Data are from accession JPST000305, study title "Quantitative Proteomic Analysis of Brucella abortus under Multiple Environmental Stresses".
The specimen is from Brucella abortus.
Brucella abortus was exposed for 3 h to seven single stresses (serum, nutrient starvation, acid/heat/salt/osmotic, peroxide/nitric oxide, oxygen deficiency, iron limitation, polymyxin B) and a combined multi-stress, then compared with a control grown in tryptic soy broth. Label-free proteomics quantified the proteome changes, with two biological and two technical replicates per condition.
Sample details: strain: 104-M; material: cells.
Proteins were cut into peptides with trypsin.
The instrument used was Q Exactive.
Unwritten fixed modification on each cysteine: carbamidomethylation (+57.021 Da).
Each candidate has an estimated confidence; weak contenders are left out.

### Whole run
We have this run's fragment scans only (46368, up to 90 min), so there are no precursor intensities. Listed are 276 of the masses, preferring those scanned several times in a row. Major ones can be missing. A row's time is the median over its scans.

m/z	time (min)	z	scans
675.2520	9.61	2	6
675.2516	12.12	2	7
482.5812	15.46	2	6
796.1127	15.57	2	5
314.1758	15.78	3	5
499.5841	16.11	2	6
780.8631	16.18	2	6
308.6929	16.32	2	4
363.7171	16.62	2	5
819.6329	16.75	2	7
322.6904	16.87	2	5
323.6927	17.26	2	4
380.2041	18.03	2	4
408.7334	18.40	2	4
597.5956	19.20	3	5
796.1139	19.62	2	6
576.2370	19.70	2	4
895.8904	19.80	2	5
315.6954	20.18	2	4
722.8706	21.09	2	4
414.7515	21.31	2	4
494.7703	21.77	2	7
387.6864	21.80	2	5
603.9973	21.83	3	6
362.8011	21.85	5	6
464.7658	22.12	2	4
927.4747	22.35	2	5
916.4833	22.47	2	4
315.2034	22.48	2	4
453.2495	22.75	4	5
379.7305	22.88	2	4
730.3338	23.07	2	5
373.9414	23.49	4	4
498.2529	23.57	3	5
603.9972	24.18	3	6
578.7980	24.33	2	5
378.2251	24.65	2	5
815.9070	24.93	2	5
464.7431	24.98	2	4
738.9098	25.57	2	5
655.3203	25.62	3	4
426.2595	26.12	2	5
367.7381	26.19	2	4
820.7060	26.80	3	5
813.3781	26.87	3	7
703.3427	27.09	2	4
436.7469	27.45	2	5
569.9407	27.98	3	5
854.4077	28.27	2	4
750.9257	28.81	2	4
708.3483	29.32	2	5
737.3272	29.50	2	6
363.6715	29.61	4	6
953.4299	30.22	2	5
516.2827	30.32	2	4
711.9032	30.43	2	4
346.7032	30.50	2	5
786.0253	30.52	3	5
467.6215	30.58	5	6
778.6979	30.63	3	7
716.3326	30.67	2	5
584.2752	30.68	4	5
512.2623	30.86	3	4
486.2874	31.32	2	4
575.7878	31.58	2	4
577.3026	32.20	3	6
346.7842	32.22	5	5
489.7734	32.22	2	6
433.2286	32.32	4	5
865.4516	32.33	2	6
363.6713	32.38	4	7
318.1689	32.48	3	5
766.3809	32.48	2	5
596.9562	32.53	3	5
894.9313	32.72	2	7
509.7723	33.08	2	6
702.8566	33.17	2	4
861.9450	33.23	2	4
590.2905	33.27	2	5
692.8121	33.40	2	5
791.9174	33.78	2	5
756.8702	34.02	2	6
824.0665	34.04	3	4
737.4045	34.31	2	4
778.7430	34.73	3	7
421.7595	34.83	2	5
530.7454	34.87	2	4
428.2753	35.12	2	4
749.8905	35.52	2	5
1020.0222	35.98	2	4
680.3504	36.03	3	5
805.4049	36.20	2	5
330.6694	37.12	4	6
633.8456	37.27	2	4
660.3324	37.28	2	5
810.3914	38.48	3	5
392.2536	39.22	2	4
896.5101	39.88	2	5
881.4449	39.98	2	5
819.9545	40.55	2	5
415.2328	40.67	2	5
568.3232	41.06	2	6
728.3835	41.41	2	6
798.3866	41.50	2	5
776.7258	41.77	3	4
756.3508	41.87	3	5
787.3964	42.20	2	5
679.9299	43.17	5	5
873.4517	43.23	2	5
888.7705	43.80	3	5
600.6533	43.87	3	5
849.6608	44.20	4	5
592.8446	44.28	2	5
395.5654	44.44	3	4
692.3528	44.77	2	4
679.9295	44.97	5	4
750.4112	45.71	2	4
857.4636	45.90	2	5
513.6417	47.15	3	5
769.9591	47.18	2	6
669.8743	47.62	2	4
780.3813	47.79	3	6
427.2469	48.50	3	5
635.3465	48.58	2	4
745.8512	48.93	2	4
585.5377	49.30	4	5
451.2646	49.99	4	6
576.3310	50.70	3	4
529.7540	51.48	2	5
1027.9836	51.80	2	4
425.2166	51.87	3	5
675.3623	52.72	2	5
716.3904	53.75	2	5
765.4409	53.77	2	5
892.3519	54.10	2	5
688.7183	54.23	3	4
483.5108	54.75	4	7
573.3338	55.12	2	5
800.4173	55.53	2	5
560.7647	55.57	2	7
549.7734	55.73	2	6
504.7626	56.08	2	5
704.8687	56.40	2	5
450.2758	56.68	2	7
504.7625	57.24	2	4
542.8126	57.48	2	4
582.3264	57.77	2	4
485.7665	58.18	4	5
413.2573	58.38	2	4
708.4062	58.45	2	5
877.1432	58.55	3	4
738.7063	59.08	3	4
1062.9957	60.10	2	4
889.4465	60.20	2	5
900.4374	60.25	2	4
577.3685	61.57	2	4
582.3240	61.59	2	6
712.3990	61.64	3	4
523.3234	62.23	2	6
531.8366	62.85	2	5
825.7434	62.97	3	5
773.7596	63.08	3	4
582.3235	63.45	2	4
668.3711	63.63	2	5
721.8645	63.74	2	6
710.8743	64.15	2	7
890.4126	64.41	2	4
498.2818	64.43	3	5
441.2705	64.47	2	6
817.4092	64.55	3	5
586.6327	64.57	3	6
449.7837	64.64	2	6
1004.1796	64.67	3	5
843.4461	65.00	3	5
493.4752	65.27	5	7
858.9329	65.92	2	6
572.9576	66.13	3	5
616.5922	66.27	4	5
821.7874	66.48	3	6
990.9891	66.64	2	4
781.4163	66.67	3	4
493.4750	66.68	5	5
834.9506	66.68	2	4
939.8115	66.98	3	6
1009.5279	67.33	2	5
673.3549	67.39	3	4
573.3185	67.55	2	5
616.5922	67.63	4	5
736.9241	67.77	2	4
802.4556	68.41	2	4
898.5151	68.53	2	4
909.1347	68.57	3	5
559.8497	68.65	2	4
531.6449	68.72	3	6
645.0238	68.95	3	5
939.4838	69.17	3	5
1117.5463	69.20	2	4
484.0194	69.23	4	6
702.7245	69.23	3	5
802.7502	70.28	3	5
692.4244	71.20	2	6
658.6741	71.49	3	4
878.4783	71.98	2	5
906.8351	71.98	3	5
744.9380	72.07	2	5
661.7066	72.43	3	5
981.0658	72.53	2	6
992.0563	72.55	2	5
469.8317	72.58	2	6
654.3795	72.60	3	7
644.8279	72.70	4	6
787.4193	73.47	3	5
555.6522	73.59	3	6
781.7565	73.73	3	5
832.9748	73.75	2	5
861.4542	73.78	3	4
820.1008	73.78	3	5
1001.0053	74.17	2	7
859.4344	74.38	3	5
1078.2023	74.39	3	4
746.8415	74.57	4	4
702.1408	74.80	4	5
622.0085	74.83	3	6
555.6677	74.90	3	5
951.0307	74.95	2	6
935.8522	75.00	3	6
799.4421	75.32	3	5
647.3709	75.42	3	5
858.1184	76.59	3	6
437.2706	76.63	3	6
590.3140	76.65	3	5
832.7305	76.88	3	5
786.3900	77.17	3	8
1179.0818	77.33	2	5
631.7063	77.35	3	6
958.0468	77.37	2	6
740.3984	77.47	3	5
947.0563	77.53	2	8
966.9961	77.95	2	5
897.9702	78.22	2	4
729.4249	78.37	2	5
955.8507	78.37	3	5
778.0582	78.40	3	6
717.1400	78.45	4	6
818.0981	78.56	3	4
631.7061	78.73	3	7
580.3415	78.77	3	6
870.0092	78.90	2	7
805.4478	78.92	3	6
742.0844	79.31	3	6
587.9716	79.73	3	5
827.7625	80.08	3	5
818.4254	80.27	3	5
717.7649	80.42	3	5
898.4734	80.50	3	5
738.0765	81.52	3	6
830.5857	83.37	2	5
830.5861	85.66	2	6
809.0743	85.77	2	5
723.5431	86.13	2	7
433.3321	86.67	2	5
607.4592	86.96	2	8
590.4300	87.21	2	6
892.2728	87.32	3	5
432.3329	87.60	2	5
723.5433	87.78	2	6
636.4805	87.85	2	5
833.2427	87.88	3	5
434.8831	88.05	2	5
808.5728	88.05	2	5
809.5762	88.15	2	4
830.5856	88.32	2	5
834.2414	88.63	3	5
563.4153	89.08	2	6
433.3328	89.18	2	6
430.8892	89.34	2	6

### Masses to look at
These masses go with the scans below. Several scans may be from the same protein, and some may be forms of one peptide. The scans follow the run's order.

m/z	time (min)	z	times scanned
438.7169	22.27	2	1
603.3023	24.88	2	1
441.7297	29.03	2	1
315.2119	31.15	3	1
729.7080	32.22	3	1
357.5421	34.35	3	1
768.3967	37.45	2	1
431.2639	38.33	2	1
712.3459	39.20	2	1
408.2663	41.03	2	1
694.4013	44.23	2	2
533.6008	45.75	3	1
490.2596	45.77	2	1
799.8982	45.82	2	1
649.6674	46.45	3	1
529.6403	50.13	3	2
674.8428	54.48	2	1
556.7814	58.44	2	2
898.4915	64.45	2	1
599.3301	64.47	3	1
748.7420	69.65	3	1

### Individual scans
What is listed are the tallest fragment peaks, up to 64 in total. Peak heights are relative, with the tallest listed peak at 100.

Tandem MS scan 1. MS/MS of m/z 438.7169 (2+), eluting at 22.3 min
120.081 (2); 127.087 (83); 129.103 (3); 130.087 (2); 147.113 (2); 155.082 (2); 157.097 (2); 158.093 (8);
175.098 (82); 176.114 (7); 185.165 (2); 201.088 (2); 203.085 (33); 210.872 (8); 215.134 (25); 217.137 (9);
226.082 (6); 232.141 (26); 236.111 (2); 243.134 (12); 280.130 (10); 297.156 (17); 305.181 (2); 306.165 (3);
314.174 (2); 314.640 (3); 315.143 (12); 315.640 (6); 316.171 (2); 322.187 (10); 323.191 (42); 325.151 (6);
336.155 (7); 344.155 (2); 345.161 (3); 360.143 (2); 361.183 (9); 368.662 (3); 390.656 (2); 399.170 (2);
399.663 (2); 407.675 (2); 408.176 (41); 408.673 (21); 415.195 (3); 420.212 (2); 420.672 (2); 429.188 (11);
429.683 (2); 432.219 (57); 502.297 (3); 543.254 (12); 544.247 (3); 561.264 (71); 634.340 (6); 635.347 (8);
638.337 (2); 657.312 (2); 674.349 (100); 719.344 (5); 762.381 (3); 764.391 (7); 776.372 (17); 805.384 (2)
Peak identities: y_2 +GR 232.141, y_3 +E 361.183, y_4 +A 432.219, y_5 +E 561.264, y_6 +L 674.349, y_7 +M 805.384, b_2 +AM 203.085, b_3 +L 316.171, y_1-NH3 158.093, y_3-NH3 344.155, y_4-NH3 415.195, y_5-H2O 543.254, y_6-NH3 657.312, int. LEA 314.174
Proposed peptides:
* AMLEAEGR 99%

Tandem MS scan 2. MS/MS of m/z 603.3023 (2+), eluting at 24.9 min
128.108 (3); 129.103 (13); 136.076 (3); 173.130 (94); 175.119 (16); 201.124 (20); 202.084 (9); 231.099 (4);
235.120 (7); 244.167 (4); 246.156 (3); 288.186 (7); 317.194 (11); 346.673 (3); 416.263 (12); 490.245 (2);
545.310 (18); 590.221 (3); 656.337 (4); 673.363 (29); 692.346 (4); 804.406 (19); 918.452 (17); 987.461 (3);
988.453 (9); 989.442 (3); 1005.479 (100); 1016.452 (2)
Peak identities: y_1 +R 175.119, y_2 +A 246.156, y_3 +A 317.194, y_4 +V 416.263, y_5 +E 545.310, y_6 +Q 673.363, y_7 +M 804.406, y_8 +N 918.452, y_9 +S 1005.479, b_2 +TV 201.124, y_6-NH3 656.337, y_9-H2O 987.461, y_9-NH3 988.453, a_2 173.130, int. SN 202.084
Proposed peptides:
* TVSNMQEVAAR 99%

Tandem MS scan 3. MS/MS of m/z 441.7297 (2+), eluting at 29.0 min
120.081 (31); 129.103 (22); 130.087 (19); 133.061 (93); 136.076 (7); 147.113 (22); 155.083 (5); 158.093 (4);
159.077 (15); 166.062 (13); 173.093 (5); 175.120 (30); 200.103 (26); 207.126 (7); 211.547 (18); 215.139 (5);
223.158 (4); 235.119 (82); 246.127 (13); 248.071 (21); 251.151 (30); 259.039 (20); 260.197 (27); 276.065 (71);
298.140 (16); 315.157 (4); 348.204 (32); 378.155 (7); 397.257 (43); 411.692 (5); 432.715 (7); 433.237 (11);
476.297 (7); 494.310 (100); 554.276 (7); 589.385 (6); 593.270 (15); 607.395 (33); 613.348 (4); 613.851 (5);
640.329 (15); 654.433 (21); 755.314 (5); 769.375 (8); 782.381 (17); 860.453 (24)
Peak identities: y_1 +K 147.113, y_2 +L 260.197, y_3 +H 397.257, y_4 +P 494.310, y_5 +L 607.395, b_2 +DC 276.065, y_1-H2O 129.103, y_1-NH3 130.087, y_4-H2O 476.297, a_2 248.071, int. LPH 348.204
Proposed peptides:
* DCLPHLK 99%

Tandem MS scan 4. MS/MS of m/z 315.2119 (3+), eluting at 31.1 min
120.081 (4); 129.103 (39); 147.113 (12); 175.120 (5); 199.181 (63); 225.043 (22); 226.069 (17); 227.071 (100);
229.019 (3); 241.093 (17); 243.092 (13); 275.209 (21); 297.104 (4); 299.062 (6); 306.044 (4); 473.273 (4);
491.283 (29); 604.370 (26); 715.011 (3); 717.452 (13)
Peak identities: y_1 +K 147.113, y_2 +K 275.209, y_4 +TD 491.283, y_5 +I 604.370, y_6 +L 717.452, y_1-H2O 129.103, y_4-H2O 473.273, a_2 199.181
Proposed peptides:
* IILITDKK 99%

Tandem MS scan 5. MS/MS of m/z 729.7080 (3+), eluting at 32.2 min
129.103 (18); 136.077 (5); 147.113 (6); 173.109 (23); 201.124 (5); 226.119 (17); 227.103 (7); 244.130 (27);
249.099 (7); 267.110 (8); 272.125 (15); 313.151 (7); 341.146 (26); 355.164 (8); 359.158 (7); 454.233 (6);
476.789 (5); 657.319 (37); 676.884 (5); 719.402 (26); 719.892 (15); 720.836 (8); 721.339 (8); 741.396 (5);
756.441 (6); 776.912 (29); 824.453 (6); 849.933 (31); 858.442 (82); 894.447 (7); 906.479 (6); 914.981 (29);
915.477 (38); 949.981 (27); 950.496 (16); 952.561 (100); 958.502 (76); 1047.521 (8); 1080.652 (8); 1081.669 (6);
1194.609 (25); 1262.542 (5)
Peak identities: y_1 +K 147.113, y_6 756.441, y_8 +PV 952.561, y_8++ 476.789, y_9 +K 1080.652, y_12++ +ENN 719.402, y_13++ +D 776.912, y_14++ +Y 858.442, y_15++ +I 914.981, y_16++ +S 958.502, b_3 +N(deam)GV 272.125, b_4 +S 359.158, y_1-H2O 129.103, y_14-NH3++ 849.933, y_15-NH3++ 906.479, y_16-NH3++ 949.981, b_4-H2O 341.146, b_5-H2O 454.233, a_3 244.130, int. SI 201.124, immonium Y 136.077, y_15++ 13C 915.477
Proposed peptides:
* N(deam)GVSIYDENNKPVERPVQK 90%

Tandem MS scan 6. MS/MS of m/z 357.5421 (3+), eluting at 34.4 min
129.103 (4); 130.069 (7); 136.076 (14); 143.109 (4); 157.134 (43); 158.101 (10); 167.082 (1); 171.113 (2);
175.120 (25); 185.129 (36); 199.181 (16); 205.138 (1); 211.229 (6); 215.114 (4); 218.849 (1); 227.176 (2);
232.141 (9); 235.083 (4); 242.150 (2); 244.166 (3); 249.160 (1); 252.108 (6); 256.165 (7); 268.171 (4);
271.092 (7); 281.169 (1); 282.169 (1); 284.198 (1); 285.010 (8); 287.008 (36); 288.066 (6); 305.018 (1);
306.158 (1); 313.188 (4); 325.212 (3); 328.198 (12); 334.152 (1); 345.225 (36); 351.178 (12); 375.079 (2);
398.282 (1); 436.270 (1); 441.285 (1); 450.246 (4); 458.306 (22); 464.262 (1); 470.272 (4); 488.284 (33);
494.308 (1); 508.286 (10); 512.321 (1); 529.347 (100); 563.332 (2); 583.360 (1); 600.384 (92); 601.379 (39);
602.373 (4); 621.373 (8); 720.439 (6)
Peak identities: y_1 +R 175.120, y_2 +G 232.141, y_3 +L 345.225, y_4 +Y 508.286, y_5 +L 621.373, y_6 +V 720.439, b_3 +VNH 351.178, b_4 +V 450.246, b_5 +L 563.332, b_5++ 282.169, y_2-NH3 215.114, y_3-NH3 328.198, b_3-NH3 334.152, int. NHVL 464.262, immonium Y 136.076
Proposed peptides:
* VNHVLYLGR 99%

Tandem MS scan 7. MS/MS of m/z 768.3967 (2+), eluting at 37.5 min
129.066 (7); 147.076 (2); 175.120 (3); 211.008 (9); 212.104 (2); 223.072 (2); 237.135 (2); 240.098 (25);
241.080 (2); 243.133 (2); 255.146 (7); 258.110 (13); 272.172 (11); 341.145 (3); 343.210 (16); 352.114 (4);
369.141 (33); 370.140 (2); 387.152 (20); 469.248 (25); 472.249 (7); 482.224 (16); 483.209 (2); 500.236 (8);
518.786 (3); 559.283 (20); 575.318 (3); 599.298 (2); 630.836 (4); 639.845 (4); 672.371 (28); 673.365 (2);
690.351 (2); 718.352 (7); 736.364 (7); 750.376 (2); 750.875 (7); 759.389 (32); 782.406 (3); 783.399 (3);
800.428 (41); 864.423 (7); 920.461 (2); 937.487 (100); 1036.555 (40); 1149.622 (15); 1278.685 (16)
Peak identities: y_1 +R 175.120, y_2 +P 272.172, y_3 +A 343.210, y_4 +E 472.249, y_5 +S 559.283, y_6 +L 672.371, y_7 +Q 800.428, y_8 +H 937.487, y_8++ 469.248, y_9 +V 1036.555, y_9++ 518.786, y_10++ +L 575.318, y_11 +E 1278.685, y_11++ 639.845, b_2 +EQ 258.110, b_3 +E 387.152, b_4 +L 500.236, b_6 +VH 736.364, b_7 +Q 864.423, y_2-NH3 255.146, y_7-NH3 783.399, y_8-NH3 920.461, y_11-H2O++ 630.836, b_2-H2O 240.098, b_2-NH3 241.080, b_3-H2O 369.141, b_4-H2O 482.224, b_4-NH3 483.209, b_6-H2O 718.352, precursor-H2O++ 759.389, int. VH 237.135, int. EL 243.133
Proposed peptides:
* EQELVHQLSEAPR 99%

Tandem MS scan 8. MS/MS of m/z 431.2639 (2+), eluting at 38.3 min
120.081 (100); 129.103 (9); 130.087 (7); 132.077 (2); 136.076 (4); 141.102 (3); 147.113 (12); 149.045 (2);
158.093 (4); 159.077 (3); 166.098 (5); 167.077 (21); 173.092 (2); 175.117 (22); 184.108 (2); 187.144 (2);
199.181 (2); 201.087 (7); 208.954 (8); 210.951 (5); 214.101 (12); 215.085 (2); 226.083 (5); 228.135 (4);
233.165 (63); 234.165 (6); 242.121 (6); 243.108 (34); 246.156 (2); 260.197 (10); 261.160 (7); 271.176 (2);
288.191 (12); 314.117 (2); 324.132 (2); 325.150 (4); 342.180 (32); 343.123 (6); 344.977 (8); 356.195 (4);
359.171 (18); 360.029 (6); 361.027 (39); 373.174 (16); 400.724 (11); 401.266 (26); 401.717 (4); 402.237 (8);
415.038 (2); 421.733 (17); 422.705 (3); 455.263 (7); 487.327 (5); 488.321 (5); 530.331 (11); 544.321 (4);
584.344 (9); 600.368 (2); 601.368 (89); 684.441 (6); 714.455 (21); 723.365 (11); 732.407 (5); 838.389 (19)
Peak identities: y_1 +K 147.113, y_2 +L 260.197, y_4 +QV 487.327, y_5 +N 601.368, y_6 +I 714.455, b_2 +FI 261.160, y_1-H2O 129.103, y_1-NH3 130.087, y_5-NH3 584.344, a_2 233.165, int. IN 228.135, int. NQ 243.108, int. NQV 342.180, int. INQ 356.195, int. INQV 455.263, immonium F 120.081
Proposed peptides:
* FINQVLK 99%

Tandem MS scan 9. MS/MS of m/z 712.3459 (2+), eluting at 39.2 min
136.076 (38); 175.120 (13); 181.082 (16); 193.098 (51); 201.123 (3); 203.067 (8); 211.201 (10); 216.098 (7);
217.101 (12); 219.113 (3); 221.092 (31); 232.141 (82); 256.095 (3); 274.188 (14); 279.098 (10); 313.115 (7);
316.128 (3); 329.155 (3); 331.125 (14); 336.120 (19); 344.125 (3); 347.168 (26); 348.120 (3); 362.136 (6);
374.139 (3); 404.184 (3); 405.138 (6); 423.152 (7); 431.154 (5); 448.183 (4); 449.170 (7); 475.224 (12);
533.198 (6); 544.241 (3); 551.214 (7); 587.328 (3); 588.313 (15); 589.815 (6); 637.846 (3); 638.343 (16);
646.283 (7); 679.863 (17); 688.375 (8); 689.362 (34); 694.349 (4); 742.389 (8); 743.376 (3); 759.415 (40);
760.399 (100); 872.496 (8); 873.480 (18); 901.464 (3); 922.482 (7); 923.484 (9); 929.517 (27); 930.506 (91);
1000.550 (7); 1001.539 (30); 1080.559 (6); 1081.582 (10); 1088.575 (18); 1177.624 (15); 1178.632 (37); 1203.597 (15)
Peak identities: y_1 +R 175.120, y_2 +G 232.141, y_3 +N(deam) 347.168, y_4 +Q 475.224, y_5 +L 588.313, y_6 +T 689.362, y_7 +A 760.399, y_8 +I 873.480, y_9 +G 930.506, y_10 +A 1001.539, y_11 +S 1088.575, y_12 +D 1203.597, b_2 +GY 221.092, b_3 +D 336.120, b_4 +S 423.152, b_6 +AG 551.214, y_3-H2O 329.155, y_7-H2O 742.389, y_7-NH3 743.376, b_4-H2O 405.138, b_6-H2O 533.198, b_7-H2O 646.283, a_2 193.098, int. DS 203.067, int. SAG 216.098, int. YD 279.098, int. DSAG 331.125, immonium Y 136.076
Proposed peptides:
* GYDSAGIATLQN(deam)GR 99%

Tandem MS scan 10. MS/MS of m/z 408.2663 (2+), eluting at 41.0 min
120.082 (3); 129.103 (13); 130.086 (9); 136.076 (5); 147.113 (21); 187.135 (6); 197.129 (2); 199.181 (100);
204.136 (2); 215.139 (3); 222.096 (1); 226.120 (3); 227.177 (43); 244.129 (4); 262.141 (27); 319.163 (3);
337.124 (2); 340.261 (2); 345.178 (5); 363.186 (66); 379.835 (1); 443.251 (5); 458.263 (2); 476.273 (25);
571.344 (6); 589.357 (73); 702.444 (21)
Against scan 4, this peptide measures about 128.10 Da lighter. Recurring here: scan 4's y_1. Moved by the same mass: that scan's y_4 to 363.186 (y_3 here), y_5 to 476.273 (y_4 here), y_6 to 589.357 (y_5 here).
Peak identities: y_1 +K 147.113, y_2 +D 262.141, y_3 +T 363.186, y_4 +I 476.273, y_5 +L 589.357, y_6 +I 702.444, b_2 +II 227.177, b_3 +L 340.261, y_1-H2O 129.103, y_1-NH3 130.086, y_2-H2O 244.129, y_3-H2O 345.178, y_4-H2O 458.263, y_5-H2O 571.344, a_2 199.181, int. IT-H2O 197.129, int. IT 215.139, int. LITD 443.251
Proposed peptides:
* IILITDK 99%

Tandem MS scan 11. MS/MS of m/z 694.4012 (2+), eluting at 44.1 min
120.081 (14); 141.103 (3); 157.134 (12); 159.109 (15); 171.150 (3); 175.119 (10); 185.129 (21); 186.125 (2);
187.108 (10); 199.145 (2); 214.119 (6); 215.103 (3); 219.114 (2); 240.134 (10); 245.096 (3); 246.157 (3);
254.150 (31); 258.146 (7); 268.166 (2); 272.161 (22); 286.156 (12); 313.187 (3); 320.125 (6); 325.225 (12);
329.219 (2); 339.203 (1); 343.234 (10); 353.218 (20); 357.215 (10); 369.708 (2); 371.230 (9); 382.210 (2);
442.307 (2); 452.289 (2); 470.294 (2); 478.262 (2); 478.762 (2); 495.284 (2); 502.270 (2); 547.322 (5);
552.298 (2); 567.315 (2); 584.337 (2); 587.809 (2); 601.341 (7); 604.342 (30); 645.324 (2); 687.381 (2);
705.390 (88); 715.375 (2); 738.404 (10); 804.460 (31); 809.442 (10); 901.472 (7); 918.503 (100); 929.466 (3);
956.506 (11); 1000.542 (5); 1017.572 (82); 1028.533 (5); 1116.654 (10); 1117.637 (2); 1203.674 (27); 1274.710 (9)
Peak identities: y_1 +R 175.119, y_2 +A 246.157, y_5 +STI 547.322, y_6 +G 604.342, y_7 +T 705.390, y_8 +V 804.460, y_9 +N 918.503, y_10 +V 1017.572, y_12 +SV 1203.674, y_13 +A 1274.710, b_2 +IA 185.129, b_3 +S 272.161, b_4 +V 371.230, b_5 +V 470.294, b_6 +N 584.337, y_7-H2O 687.381, y_9-NH3 901.472, y_10-NH3 1000.542, b_3-H2O 254.150, b_4-H2O 353.218, b_5-H2O 452.289, b_6-NH3 567.315, a_2 157.134, a_4 343.234, a_5 442.307, int. VV-CO 171.150, int. VN-CO 186.125, int. SV 187.108, int. VV 199.145, int. VN 214.119, int. ASV-H2O 240.134, int. ASV 258.146, int. VVN 313.187, int. ASVV 357.215
Proposed peptides:
* IASVVNVTGSTIAR 99%

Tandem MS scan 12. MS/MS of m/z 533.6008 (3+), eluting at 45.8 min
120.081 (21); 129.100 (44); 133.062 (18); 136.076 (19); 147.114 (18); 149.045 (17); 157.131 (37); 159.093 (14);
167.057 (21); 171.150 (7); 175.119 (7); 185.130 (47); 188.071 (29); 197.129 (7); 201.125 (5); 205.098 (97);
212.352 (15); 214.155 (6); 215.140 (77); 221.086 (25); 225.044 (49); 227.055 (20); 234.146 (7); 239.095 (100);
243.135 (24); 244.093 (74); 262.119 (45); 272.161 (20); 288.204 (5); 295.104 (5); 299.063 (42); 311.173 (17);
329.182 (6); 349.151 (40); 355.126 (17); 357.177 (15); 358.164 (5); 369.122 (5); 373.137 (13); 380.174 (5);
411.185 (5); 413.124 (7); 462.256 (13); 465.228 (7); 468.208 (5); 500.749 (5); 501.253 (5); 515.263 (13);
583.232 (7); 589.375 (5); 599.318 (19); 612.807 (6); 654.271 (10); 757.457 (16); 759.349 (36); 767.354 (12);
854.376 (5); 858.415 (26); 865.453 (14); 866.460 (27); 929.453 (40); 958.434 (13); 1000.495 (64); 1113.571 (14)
Peak identities: y_1 +K 147.114, y_2 +S 234.146, y_4 +DL 462.256, y_5 +H 599.318, y_6 +C 759.349, y_6++ 380.174, y_7 +V 858.415, y_8 +A 929.453, y_8++ 465.228, y_9++ +A 500.749, y_10 +I 1113.571, b_2 +LE 243.135, b_3 +D 358.164, b_9 1000.495, y_11-NH3++ 612.807, b_4-H2O 468.208, a_2 215.140, int. EDQ-H2O 355.126, int. DQI 357.177, int. EDQ 373.137, int. CHD 413.124, y_9++ 13C 501.253
Proposed peptides:
* LEDQIAAVCHDLSK 99%

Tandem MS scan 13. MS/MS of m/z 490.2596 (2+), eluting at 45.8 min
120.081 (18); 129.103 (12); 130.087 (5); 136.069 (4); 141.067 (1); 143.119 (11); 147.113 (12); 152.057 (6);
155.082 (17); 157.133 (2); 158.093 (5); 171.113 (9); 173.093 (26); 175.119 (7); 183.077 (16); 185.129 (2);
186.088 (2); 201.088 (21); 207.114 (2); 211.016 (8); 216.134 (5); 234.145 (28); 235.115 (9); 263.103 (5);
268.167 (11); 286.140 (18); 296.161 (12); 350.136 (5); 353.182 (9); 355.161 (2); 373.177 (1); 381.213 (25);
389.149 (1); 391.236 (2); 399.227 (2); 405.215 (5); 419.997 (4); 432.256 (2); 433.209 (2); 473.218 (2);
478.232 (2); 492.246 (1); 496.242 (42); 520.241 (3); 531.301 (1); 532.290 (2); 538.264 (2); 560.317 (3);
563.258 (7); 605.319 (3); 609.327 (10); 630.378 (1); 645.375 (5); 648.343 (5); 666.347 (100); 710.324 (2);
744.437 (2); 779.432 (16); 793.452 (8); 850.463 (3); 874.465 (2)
Peak identities: y_1 +K 147.113, y_2 +S 234.145, y_3 +F 381.213, y_4 +D 496.242, y_5 +I 609.327, y_6 +G 666.347, y_7 +I 779.432, y_8 +A 850.463, b_2 +EA 201.088, y_1-H2O 129.103, y_1-NH3 130.087, y_2-H2O 216.134, y_4-H2O 478.232, y_6-H2O 648.343, b_2-H2O 183.077, b_3-H2O 296.161, b_4-H2O 353.182, a_2 173.093, int. IG-CO 143.119, int. AI-CO 157.133, int. IG 171.113, int. AI 185.129, int. DF 263.103, int. GID 286.140, int. DFS 350.136, int. IGID 399.227, int. GIDF 433.209, immonium F 120.081
Proposed peptides:
* EAIGIDFSK 99%

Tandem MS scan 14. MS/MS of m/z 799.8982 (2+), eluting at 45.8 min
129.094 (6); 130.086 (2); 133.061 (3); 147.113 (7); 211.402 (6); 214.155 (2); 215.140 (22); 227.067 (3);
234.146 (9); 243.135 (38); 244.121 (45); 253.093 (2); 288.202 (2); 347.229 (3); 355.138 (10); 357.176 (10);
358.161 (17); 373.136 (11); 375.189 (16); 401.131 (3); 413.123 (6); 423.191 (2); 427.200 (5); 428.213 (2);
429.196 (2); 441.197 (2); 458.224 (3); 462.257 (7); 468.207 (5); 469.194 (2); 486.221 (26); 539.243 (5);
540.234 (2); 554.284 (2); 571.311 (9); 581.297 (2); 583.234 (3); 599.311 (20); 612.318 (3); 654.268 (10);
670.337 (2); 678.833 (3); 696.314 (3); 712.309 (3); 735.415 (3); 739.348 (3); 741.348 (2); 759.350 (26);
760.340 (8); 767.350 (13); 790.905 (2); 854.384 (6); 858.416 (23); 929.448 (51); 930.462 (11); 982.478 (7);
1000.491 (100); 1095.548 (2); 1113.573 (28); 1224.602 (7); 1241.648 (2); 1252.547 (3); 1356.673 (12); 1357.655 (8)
The same neutral mass as scan 12, in a different charge state and at about the same time. Recurring here: scan 12's b_9, y_1, y_2, y_4, y_6, y_7, y_8 and y_10.
Peak identities: y_1 +K 147.113, y_2 +S 234.146, y_3 +L 347.229, y_4 +D 462.257, y_6 +CH 759.350, y_7 +V 858.416, y_8 +A 929.448, y_10 +IA 1113.573, y_11 +Q 1241.648, y_12 +D 1356.673, y_12++ 678.833, b_2 +LE 243.135, b_3 +D 358.161, b_4 +Q 486.221, b_5 +I 599.311, b_6 +A 670.337, b_9 +AVC 1000.491, y_1-NH3 130.086, y_11-NH3 1224.602, y_11-H2O++ 612.318, b_4-H2O 468.207, b_4-NH3 469.194, b_5-H2O 581.297, b_9-H2O 982.478, a_2 215.140, a_4 458.224, a_5 571.311, int. HD 253.093, int. DQI 357.176, int. EDQ 373.136, int. CHD 413.123, int. DQIA 428.213
Proposed peptides:
* LEDQIAAVCHDLSK 99%

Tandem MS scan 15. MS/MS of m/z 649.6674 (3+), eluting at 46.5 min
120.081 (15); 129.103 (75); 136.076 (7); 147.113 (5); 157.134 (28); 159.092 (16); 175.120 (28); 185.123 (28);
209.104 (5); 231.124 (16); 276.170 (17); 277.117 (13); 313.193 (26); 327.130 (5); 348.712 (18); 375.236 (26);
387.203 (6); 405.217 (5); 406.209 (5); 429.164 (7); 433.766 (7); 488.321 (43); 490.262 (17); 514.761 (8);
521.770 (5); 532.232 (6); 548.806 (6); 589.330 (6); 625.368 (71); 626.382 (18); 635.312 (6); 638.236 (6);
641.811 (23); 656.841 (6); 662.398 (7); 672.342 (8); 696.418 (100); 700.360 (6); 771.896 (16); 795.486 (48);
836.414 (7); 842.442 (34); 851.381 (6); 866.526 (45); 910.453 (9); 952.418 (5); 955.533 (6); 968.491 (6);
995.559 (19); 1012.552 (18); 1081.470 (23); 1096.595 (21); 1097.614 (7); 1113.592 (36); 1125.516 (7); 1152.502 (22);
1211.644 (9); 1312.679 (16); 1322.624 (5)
Peak identities: y_1 +R 175.120, y_3 +VT 375.236, y_4 +L 488.321, y_5 +H 625.368, y_5++ 313.193, y_6 +A 696.418, y_6++ 348.712, y_7 +V 795.486, y_8 +A 866.526, y_8++ 433.766, y_9 +E 995.559, y_10 +T 1096.595, y_10++ 548.806, y_11 +D 1211.644, y_12 +T 1312.679, y_12++ 656.841, y_14++ +TE 771.896, b_2 +KF 276.170, b_3 +E 405.217, b_5 +TE 635.312, b_7 +TD 851.381, b_8 +T 952.418, b_9 +E 1081.470, b_10 +A 1152.502, b_12 +VA 1322.624, b_15++ +HLV 836.414, b_3-H2O 387.203, b_9-H2O++ 532.232, int. AH 209.104, int. FE 277.117, immonium F 120.081
Proposed peptides:
* KFETETDTEAVAHLVTR 99%

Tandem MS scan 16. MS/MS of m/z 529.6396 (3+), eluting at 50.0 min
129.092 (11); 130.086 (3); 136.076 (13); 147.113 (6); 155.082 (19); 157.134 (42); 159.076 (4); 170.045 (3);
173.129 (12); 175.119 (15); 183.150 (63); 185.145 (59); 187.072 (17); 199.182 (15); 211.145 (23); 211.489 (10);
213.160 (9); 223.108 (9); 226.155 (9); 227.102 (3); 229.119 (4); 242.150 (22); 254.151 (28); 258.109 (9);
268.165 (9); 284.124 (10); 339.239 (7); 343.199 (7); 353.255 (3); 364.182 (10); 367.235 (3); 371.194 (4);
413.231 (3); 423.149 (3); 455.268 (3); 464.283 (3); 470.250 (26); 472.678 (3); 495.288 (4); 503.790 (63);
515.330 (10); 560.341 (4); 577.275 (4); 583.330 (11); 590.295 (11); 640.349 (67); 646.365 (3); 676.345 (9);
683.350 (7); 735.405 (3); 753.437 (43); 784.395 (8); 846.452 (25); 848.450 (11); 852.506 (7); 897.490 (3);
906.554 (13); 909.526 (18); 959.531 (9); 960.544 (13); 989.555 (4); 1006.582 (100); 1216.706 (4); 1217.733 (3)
Peak identities: y_1 +R 175.119, y_3 +HT 413.231, y_4 +G 470.250, y_5 +I 583.330, y_6 +G 640.349, y_7 +I 753.437, y_8 +V 852.506, y_9 +G 909.526, y_9++ 455.268, y_10 +P 1006.582, y_10++ 503.790, y_11++ +L 560.341, y_12 +P 1216.706, b_3 +LAG 242.150, b_4 +E 371.194, b_8 735.405, y_10-NH3 989.555, y_10-NH3++ 495.288, a_2 157.134, a_4 343.199, int. PG 155.082, int. GE-CO 159.076, int. PL-CO 183.150, int. GE 187.072, int. PL 211.145, int. VI 213.160, int. EP 227.102, int. PGV 254.151, int. AGE 258.109, int. LPG 268.165, int. GEP 284.124, int. LPGV 367.235
Proposed peptides:
* LAGEPLPGVIGIGHTR 99%

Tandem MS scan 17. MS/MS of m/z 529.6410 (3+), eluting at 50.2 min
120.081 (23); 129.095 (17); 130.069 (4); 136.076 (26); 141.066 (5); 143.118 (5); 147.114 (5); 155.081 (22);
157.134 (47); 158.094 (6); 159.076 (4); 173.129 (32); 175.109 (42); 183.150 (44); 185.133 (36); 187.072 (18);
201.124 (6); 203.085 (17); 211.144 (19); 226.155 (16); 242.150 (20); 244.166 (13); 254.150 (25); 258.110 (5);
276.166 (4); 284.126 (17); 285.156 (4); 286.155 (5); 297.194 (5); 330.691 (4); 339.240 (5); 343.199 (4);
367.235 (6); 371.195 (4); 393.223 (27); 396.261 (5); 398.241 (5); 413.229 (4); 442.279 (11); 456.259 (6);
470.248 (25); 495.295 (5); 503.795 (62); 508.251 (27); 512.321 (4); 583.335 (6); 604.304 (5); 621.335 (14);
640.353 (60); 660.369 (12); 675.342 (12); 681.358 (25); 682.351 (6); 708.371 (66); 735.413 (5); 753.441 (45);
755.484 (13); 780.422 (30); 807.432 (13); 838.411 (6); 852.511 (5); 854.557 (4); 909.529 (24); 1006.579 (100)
The same precursor as scan 16 and at about the same time. Shared peaks include that scan's y_4, y_5, y_6, y_7, y_8, y_9, y_10 and y_10++.
Peak identities: y_2 +TR 276.166, y_3 +H 413.229, y_4 +G 470.248, y_5 +I 583.335, y_6 +G 640.353, y_7 +I 753.441, y_8 +V 852.511, y_9 +G 909.529, y_10 +P 1006.579, y_10++ 503.795, b_3 +LAG 242.150, b_4 +E 371.195, b_8 735.413, y_1-NH3 158.094, b_7-H2O 660.369, a_2 157.134, a_4 343.199, int. PGV 254.150, int. AGE 258.110, int. GEP 284.126, int. LPGV 367.235
Proposed peptides:
* LAGEPLPGVIGIGHTR 99%

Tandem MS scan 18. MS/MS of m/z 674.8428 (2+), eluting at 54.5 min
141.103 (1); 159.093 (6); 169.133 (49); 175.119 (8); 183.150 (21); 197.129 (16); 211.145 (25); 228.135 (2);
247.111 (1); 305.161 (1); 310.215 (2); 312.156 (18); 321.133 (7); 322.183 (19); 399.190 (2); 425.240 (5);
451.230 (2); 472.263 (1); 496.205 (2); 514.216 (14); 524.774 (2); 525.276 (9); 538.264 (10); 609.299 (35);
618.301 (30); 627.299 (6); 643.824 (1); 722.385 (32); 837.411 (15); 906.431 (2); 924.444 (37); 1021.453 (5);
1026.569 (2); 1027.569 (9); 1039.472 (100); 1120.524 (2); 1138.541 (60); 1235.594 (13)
Peak identities: y_1 +R 175.119, y_3 +EF 451.230, y_4 +S 538.264, y_5 +A 609.299, y_6 +I 722.385, y_7 +D 837.411, y_8 +S 924.444, y_9 +D 1039.472, y_10 +V 1138.541, y_11 +P 1235.594, y_11++ 618.301, b_2 +LP 211.145, b_3 +V 310.215, b_4 +D 425.240, b_6 +SD 627.299, y_2-NH3 305.161, y_8-H2O 906.431, y_9-H2O 1021.453, y_10-H2O 1120.524, a_2 183.150, int. PV-CO 169.133, int. PV 197.129, int. PVD 312.156, int. PVDS 399.190, int. PVDSD 514.216
Proposed peptides:
* LPVDSDIASEFR 99%

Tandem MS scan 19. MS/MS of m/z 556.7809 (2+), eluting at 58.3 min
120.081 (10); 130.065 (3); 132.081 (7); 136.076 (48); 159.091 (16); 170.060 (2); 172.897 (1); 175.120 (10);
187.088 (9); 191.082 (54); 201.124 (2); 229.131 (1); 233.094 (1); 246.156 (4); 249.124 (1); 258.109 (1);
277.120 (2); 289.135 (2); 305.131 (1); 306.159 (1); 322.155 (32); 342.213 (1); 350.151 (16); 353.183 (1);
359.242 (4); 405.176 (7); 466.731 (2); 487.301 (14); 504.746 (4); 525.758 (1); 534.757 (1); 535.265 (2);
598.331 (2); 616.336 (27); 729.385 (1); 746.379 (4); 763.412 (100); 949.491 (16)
Peak identities: y_1 +R 175.120, y_2 +A 246.156, y_3 +I 359.242, y_4 +Q 487.301, y_5 +E 616.336, y_6 +F 763.412, y_7 +W 949.491, b_2 +YW 350.151, y_2-NH3 229.131, y_3-NH3 342.213, y_5-H2O 598.331, y_6-NH3 746.379, y_7-NH3++ 466.731, a_2 322.155, int. FE-CO 249.124, int. EQ 258.109, int. FE 277.120, int. FEQ 405.176, immonium F 120.081, immonium Y 136.076, immonium W 159.091
Proposed peptides:
* YWFEQIAR 99%

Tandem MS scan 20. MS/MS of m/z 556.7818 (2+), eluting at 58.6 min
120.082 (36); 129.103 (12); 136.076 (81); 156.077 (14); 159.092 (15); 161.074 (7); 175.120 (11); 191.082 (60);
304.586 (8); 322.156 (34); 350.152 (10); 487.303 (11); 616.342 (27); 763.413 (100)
The same precursor as scan 19 and at about the same time. The peaks in common include scan 19's b_2, y_1, y_4, y_5 and y_6.
Peak identities: y_1 +R 175.120, y_4 +QIA 487.303, y_5 +E 616.342, y_6 +F 763.413, b_2 +YW 350.152, a_2 322.156, immonium F 120.082, immonium Y 136.076, immonium W 159.092
Proposed peptides:
* YWFEQIAR 99%

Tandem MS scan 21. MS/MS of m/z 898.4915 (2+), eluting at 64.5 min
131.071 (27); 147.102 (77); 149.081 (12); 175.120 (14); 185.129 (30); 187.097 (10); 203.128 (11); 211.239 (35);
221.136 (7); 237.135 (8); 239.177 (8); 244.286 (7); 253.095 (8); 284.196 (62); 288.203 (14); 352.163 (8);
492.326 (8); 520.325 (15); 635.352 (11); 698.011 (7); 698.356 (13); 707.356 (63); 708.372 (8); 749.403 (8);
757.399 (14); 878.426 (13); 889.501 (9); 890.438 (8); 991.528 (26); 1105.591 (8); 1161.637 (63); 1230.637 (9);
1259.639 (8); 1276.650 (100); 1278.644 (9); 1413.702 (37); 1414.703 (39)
Peak identities: y_1 +R 175.120, y_2 +L 288.203, y_6 749.403, y_7 +E 878.426, y_8 +I 991.528, y_11 +N(deam)GI 1276.650, y_12 +H 1413.702, y_12++ 707.356, b_2 +LA 185.129, b_3 +V 284.196, b_5 +VH 520.325, b_6 +N(deam) 635.352, b_11 1161.637, y_11-NH3 1259.639, y_12-H2O++ 698.356, precursor-H2O++ 889.501, int. VH 237.135, int. HN(deam) 253.095, int. VHN(deam) 352.163, y_12 13C 1414.703
Proposed peptides:
* LAVVHN(deam)GIIENFAELR 99%

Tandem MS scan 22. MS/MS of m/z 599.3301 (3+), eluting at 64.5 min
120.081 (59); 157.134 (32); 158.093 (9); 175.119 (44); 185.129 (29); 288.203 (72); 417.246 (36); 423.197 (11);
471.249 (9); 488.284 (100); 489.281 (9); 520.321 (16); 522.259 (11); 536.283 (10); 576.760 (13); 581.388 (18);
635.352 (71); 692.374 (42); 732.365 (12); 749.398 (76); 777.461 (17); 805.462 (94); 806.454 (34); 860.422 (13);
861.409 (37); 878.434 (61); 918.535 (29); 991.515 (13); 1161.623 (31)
Same neutral mass as scan 21, in a different charge state and at about the same time. Recurring here: that scan's b_5, b_6, b_11, y_1, y_2, y_6, y_7 and y_8.
Peak identities: y_1 +R 175.119, y_2 +L 288.203, y_3 +E 417.246, y_4 +A 488.284, y_6 +NF 749.398, y_7 +E 878.434, y_8 +I 991.515, b_2 +LA 185.129, b_5 +VVH 520.321, b_6 +N(deam) 635.352, b_7 +G 692.374, b_8 +I 805.462, b_9 +I 918.535, b_11 +EN 1161.623, y_1-NH3 158.093, y_4-NH3 471.249, y_6-NH3 732.365, y_7-H2O 860.422, y_7-NH3 861.409, a_2 157.134, a_8 777.461, int. HN(deam)GI 423.197, immonium F 120.081
Proposed peptides:
* LAVVHN(deam)GIIENFAELR 95%

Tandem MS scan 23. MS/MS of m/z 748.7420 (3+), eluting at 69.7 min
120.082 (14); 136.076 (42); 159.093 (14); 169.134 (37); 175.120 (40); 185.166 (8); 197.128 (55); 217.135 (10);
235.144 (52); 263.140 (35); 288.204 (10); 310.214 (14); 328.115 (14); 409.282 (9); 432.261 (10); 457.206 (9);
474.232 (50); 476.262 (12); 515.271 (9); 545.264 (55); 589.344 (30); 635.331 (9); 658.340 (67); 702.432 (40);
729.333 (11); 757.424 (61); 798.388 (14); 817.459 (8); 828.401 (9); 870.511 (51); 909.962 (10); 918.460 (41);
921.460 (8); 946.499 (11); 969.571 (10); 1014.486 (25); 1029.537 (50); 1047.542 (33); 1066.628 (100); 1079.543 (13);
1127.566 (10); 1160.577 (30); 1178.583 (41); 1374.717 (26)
Peak identities: y_1 +R 175.120, y_4 +PSD 474.232, y_5 +A 545.264, y_6 +I 658.340, y_7 +V 757.424, y_8 +I 870.511, y_9 +V 969.571, y_10 +P 1066.628, b_5 476.262, b_6 +L 589.344, b_7 +I 702.432, b_8 +D 817.459, b_9 +E 946.499, b_10 +T 1047.542, b_11 +M 1178.583, b_13 +PV 1374.717, y_4-NH3 457.206, b_10-H2O 1029.537, b_10-H2O++ 515.271, b_11-H2O 1160.577, int. PV-CO 169.134, int. PV 197.128, int. PVI 310.214, int. PVIV 409.282
Proposed peptides:
* HGPIALIDETMPVIVIAPSDR 99%

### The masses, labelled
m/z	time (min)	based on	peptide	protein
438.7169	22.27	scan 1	AMLEAEGR	glmS
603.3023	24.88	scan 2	TVSNMQEVAAR	glmS
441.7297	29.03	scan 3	DCLPHLK	glmS
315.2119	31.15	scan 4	IILITDKK	glmS
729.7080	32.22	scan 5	N(deam)GVSIYDENNKPVERPVQK	glmS
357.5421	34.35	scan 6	VNHVLYLGR	glmS
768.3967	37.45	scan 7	EQELVHQLSEAPR	glmS
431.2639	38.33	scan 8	FINQVLK	glmS
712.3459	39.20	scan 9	GYDSAGIATLQN(deam)GR	glmS
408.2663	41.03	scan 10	IILITDK	glmS
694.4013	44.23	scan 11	IASVVNVTGSTIAR	glmS
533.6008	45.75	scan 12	LEDQIAAVCHDLSK	glmS
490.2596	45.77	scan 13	EAIGIDFSK	glmS
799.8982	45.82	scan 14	LEDQIAAVCHDLSK	glmS
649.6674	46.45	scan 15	KFETETDTEAVAHLVTR	glmS
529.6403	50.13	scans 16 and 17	LAGEPLPGVIGIGHTR	glmS
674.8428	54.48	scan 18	LPVDSDIASEFR	glmS
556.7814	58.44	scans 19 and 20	YWFEQIAR	glmS
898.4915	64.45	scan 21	LAVVHN(deam)GIIENFAELR	glmS
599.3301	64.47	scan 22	LAVVHN(deam)GIIENFAELR	glmS
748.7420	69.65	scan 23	HGPIALIDETMPVIVIAPSDR	glmS

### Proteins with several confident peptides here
- Scans 1, 2, 3, 4, 5, 6, 7, 8, 9, 10, 11, 12, 13, 14, 15, 16, 17, 18, 19, 20, 21, 22 and 23: 19 peptides of Glutamine--fructose-6-phosphate aminotransferase [isomerizing] (glmS, Q577Y1). These scans cover residues 28-41, 58-73, 93-133, 147-153, 217-235, 281-289, 310-329, 367-380, 428-470, 502-522, 527-537 and 541-548 of its 607 residues.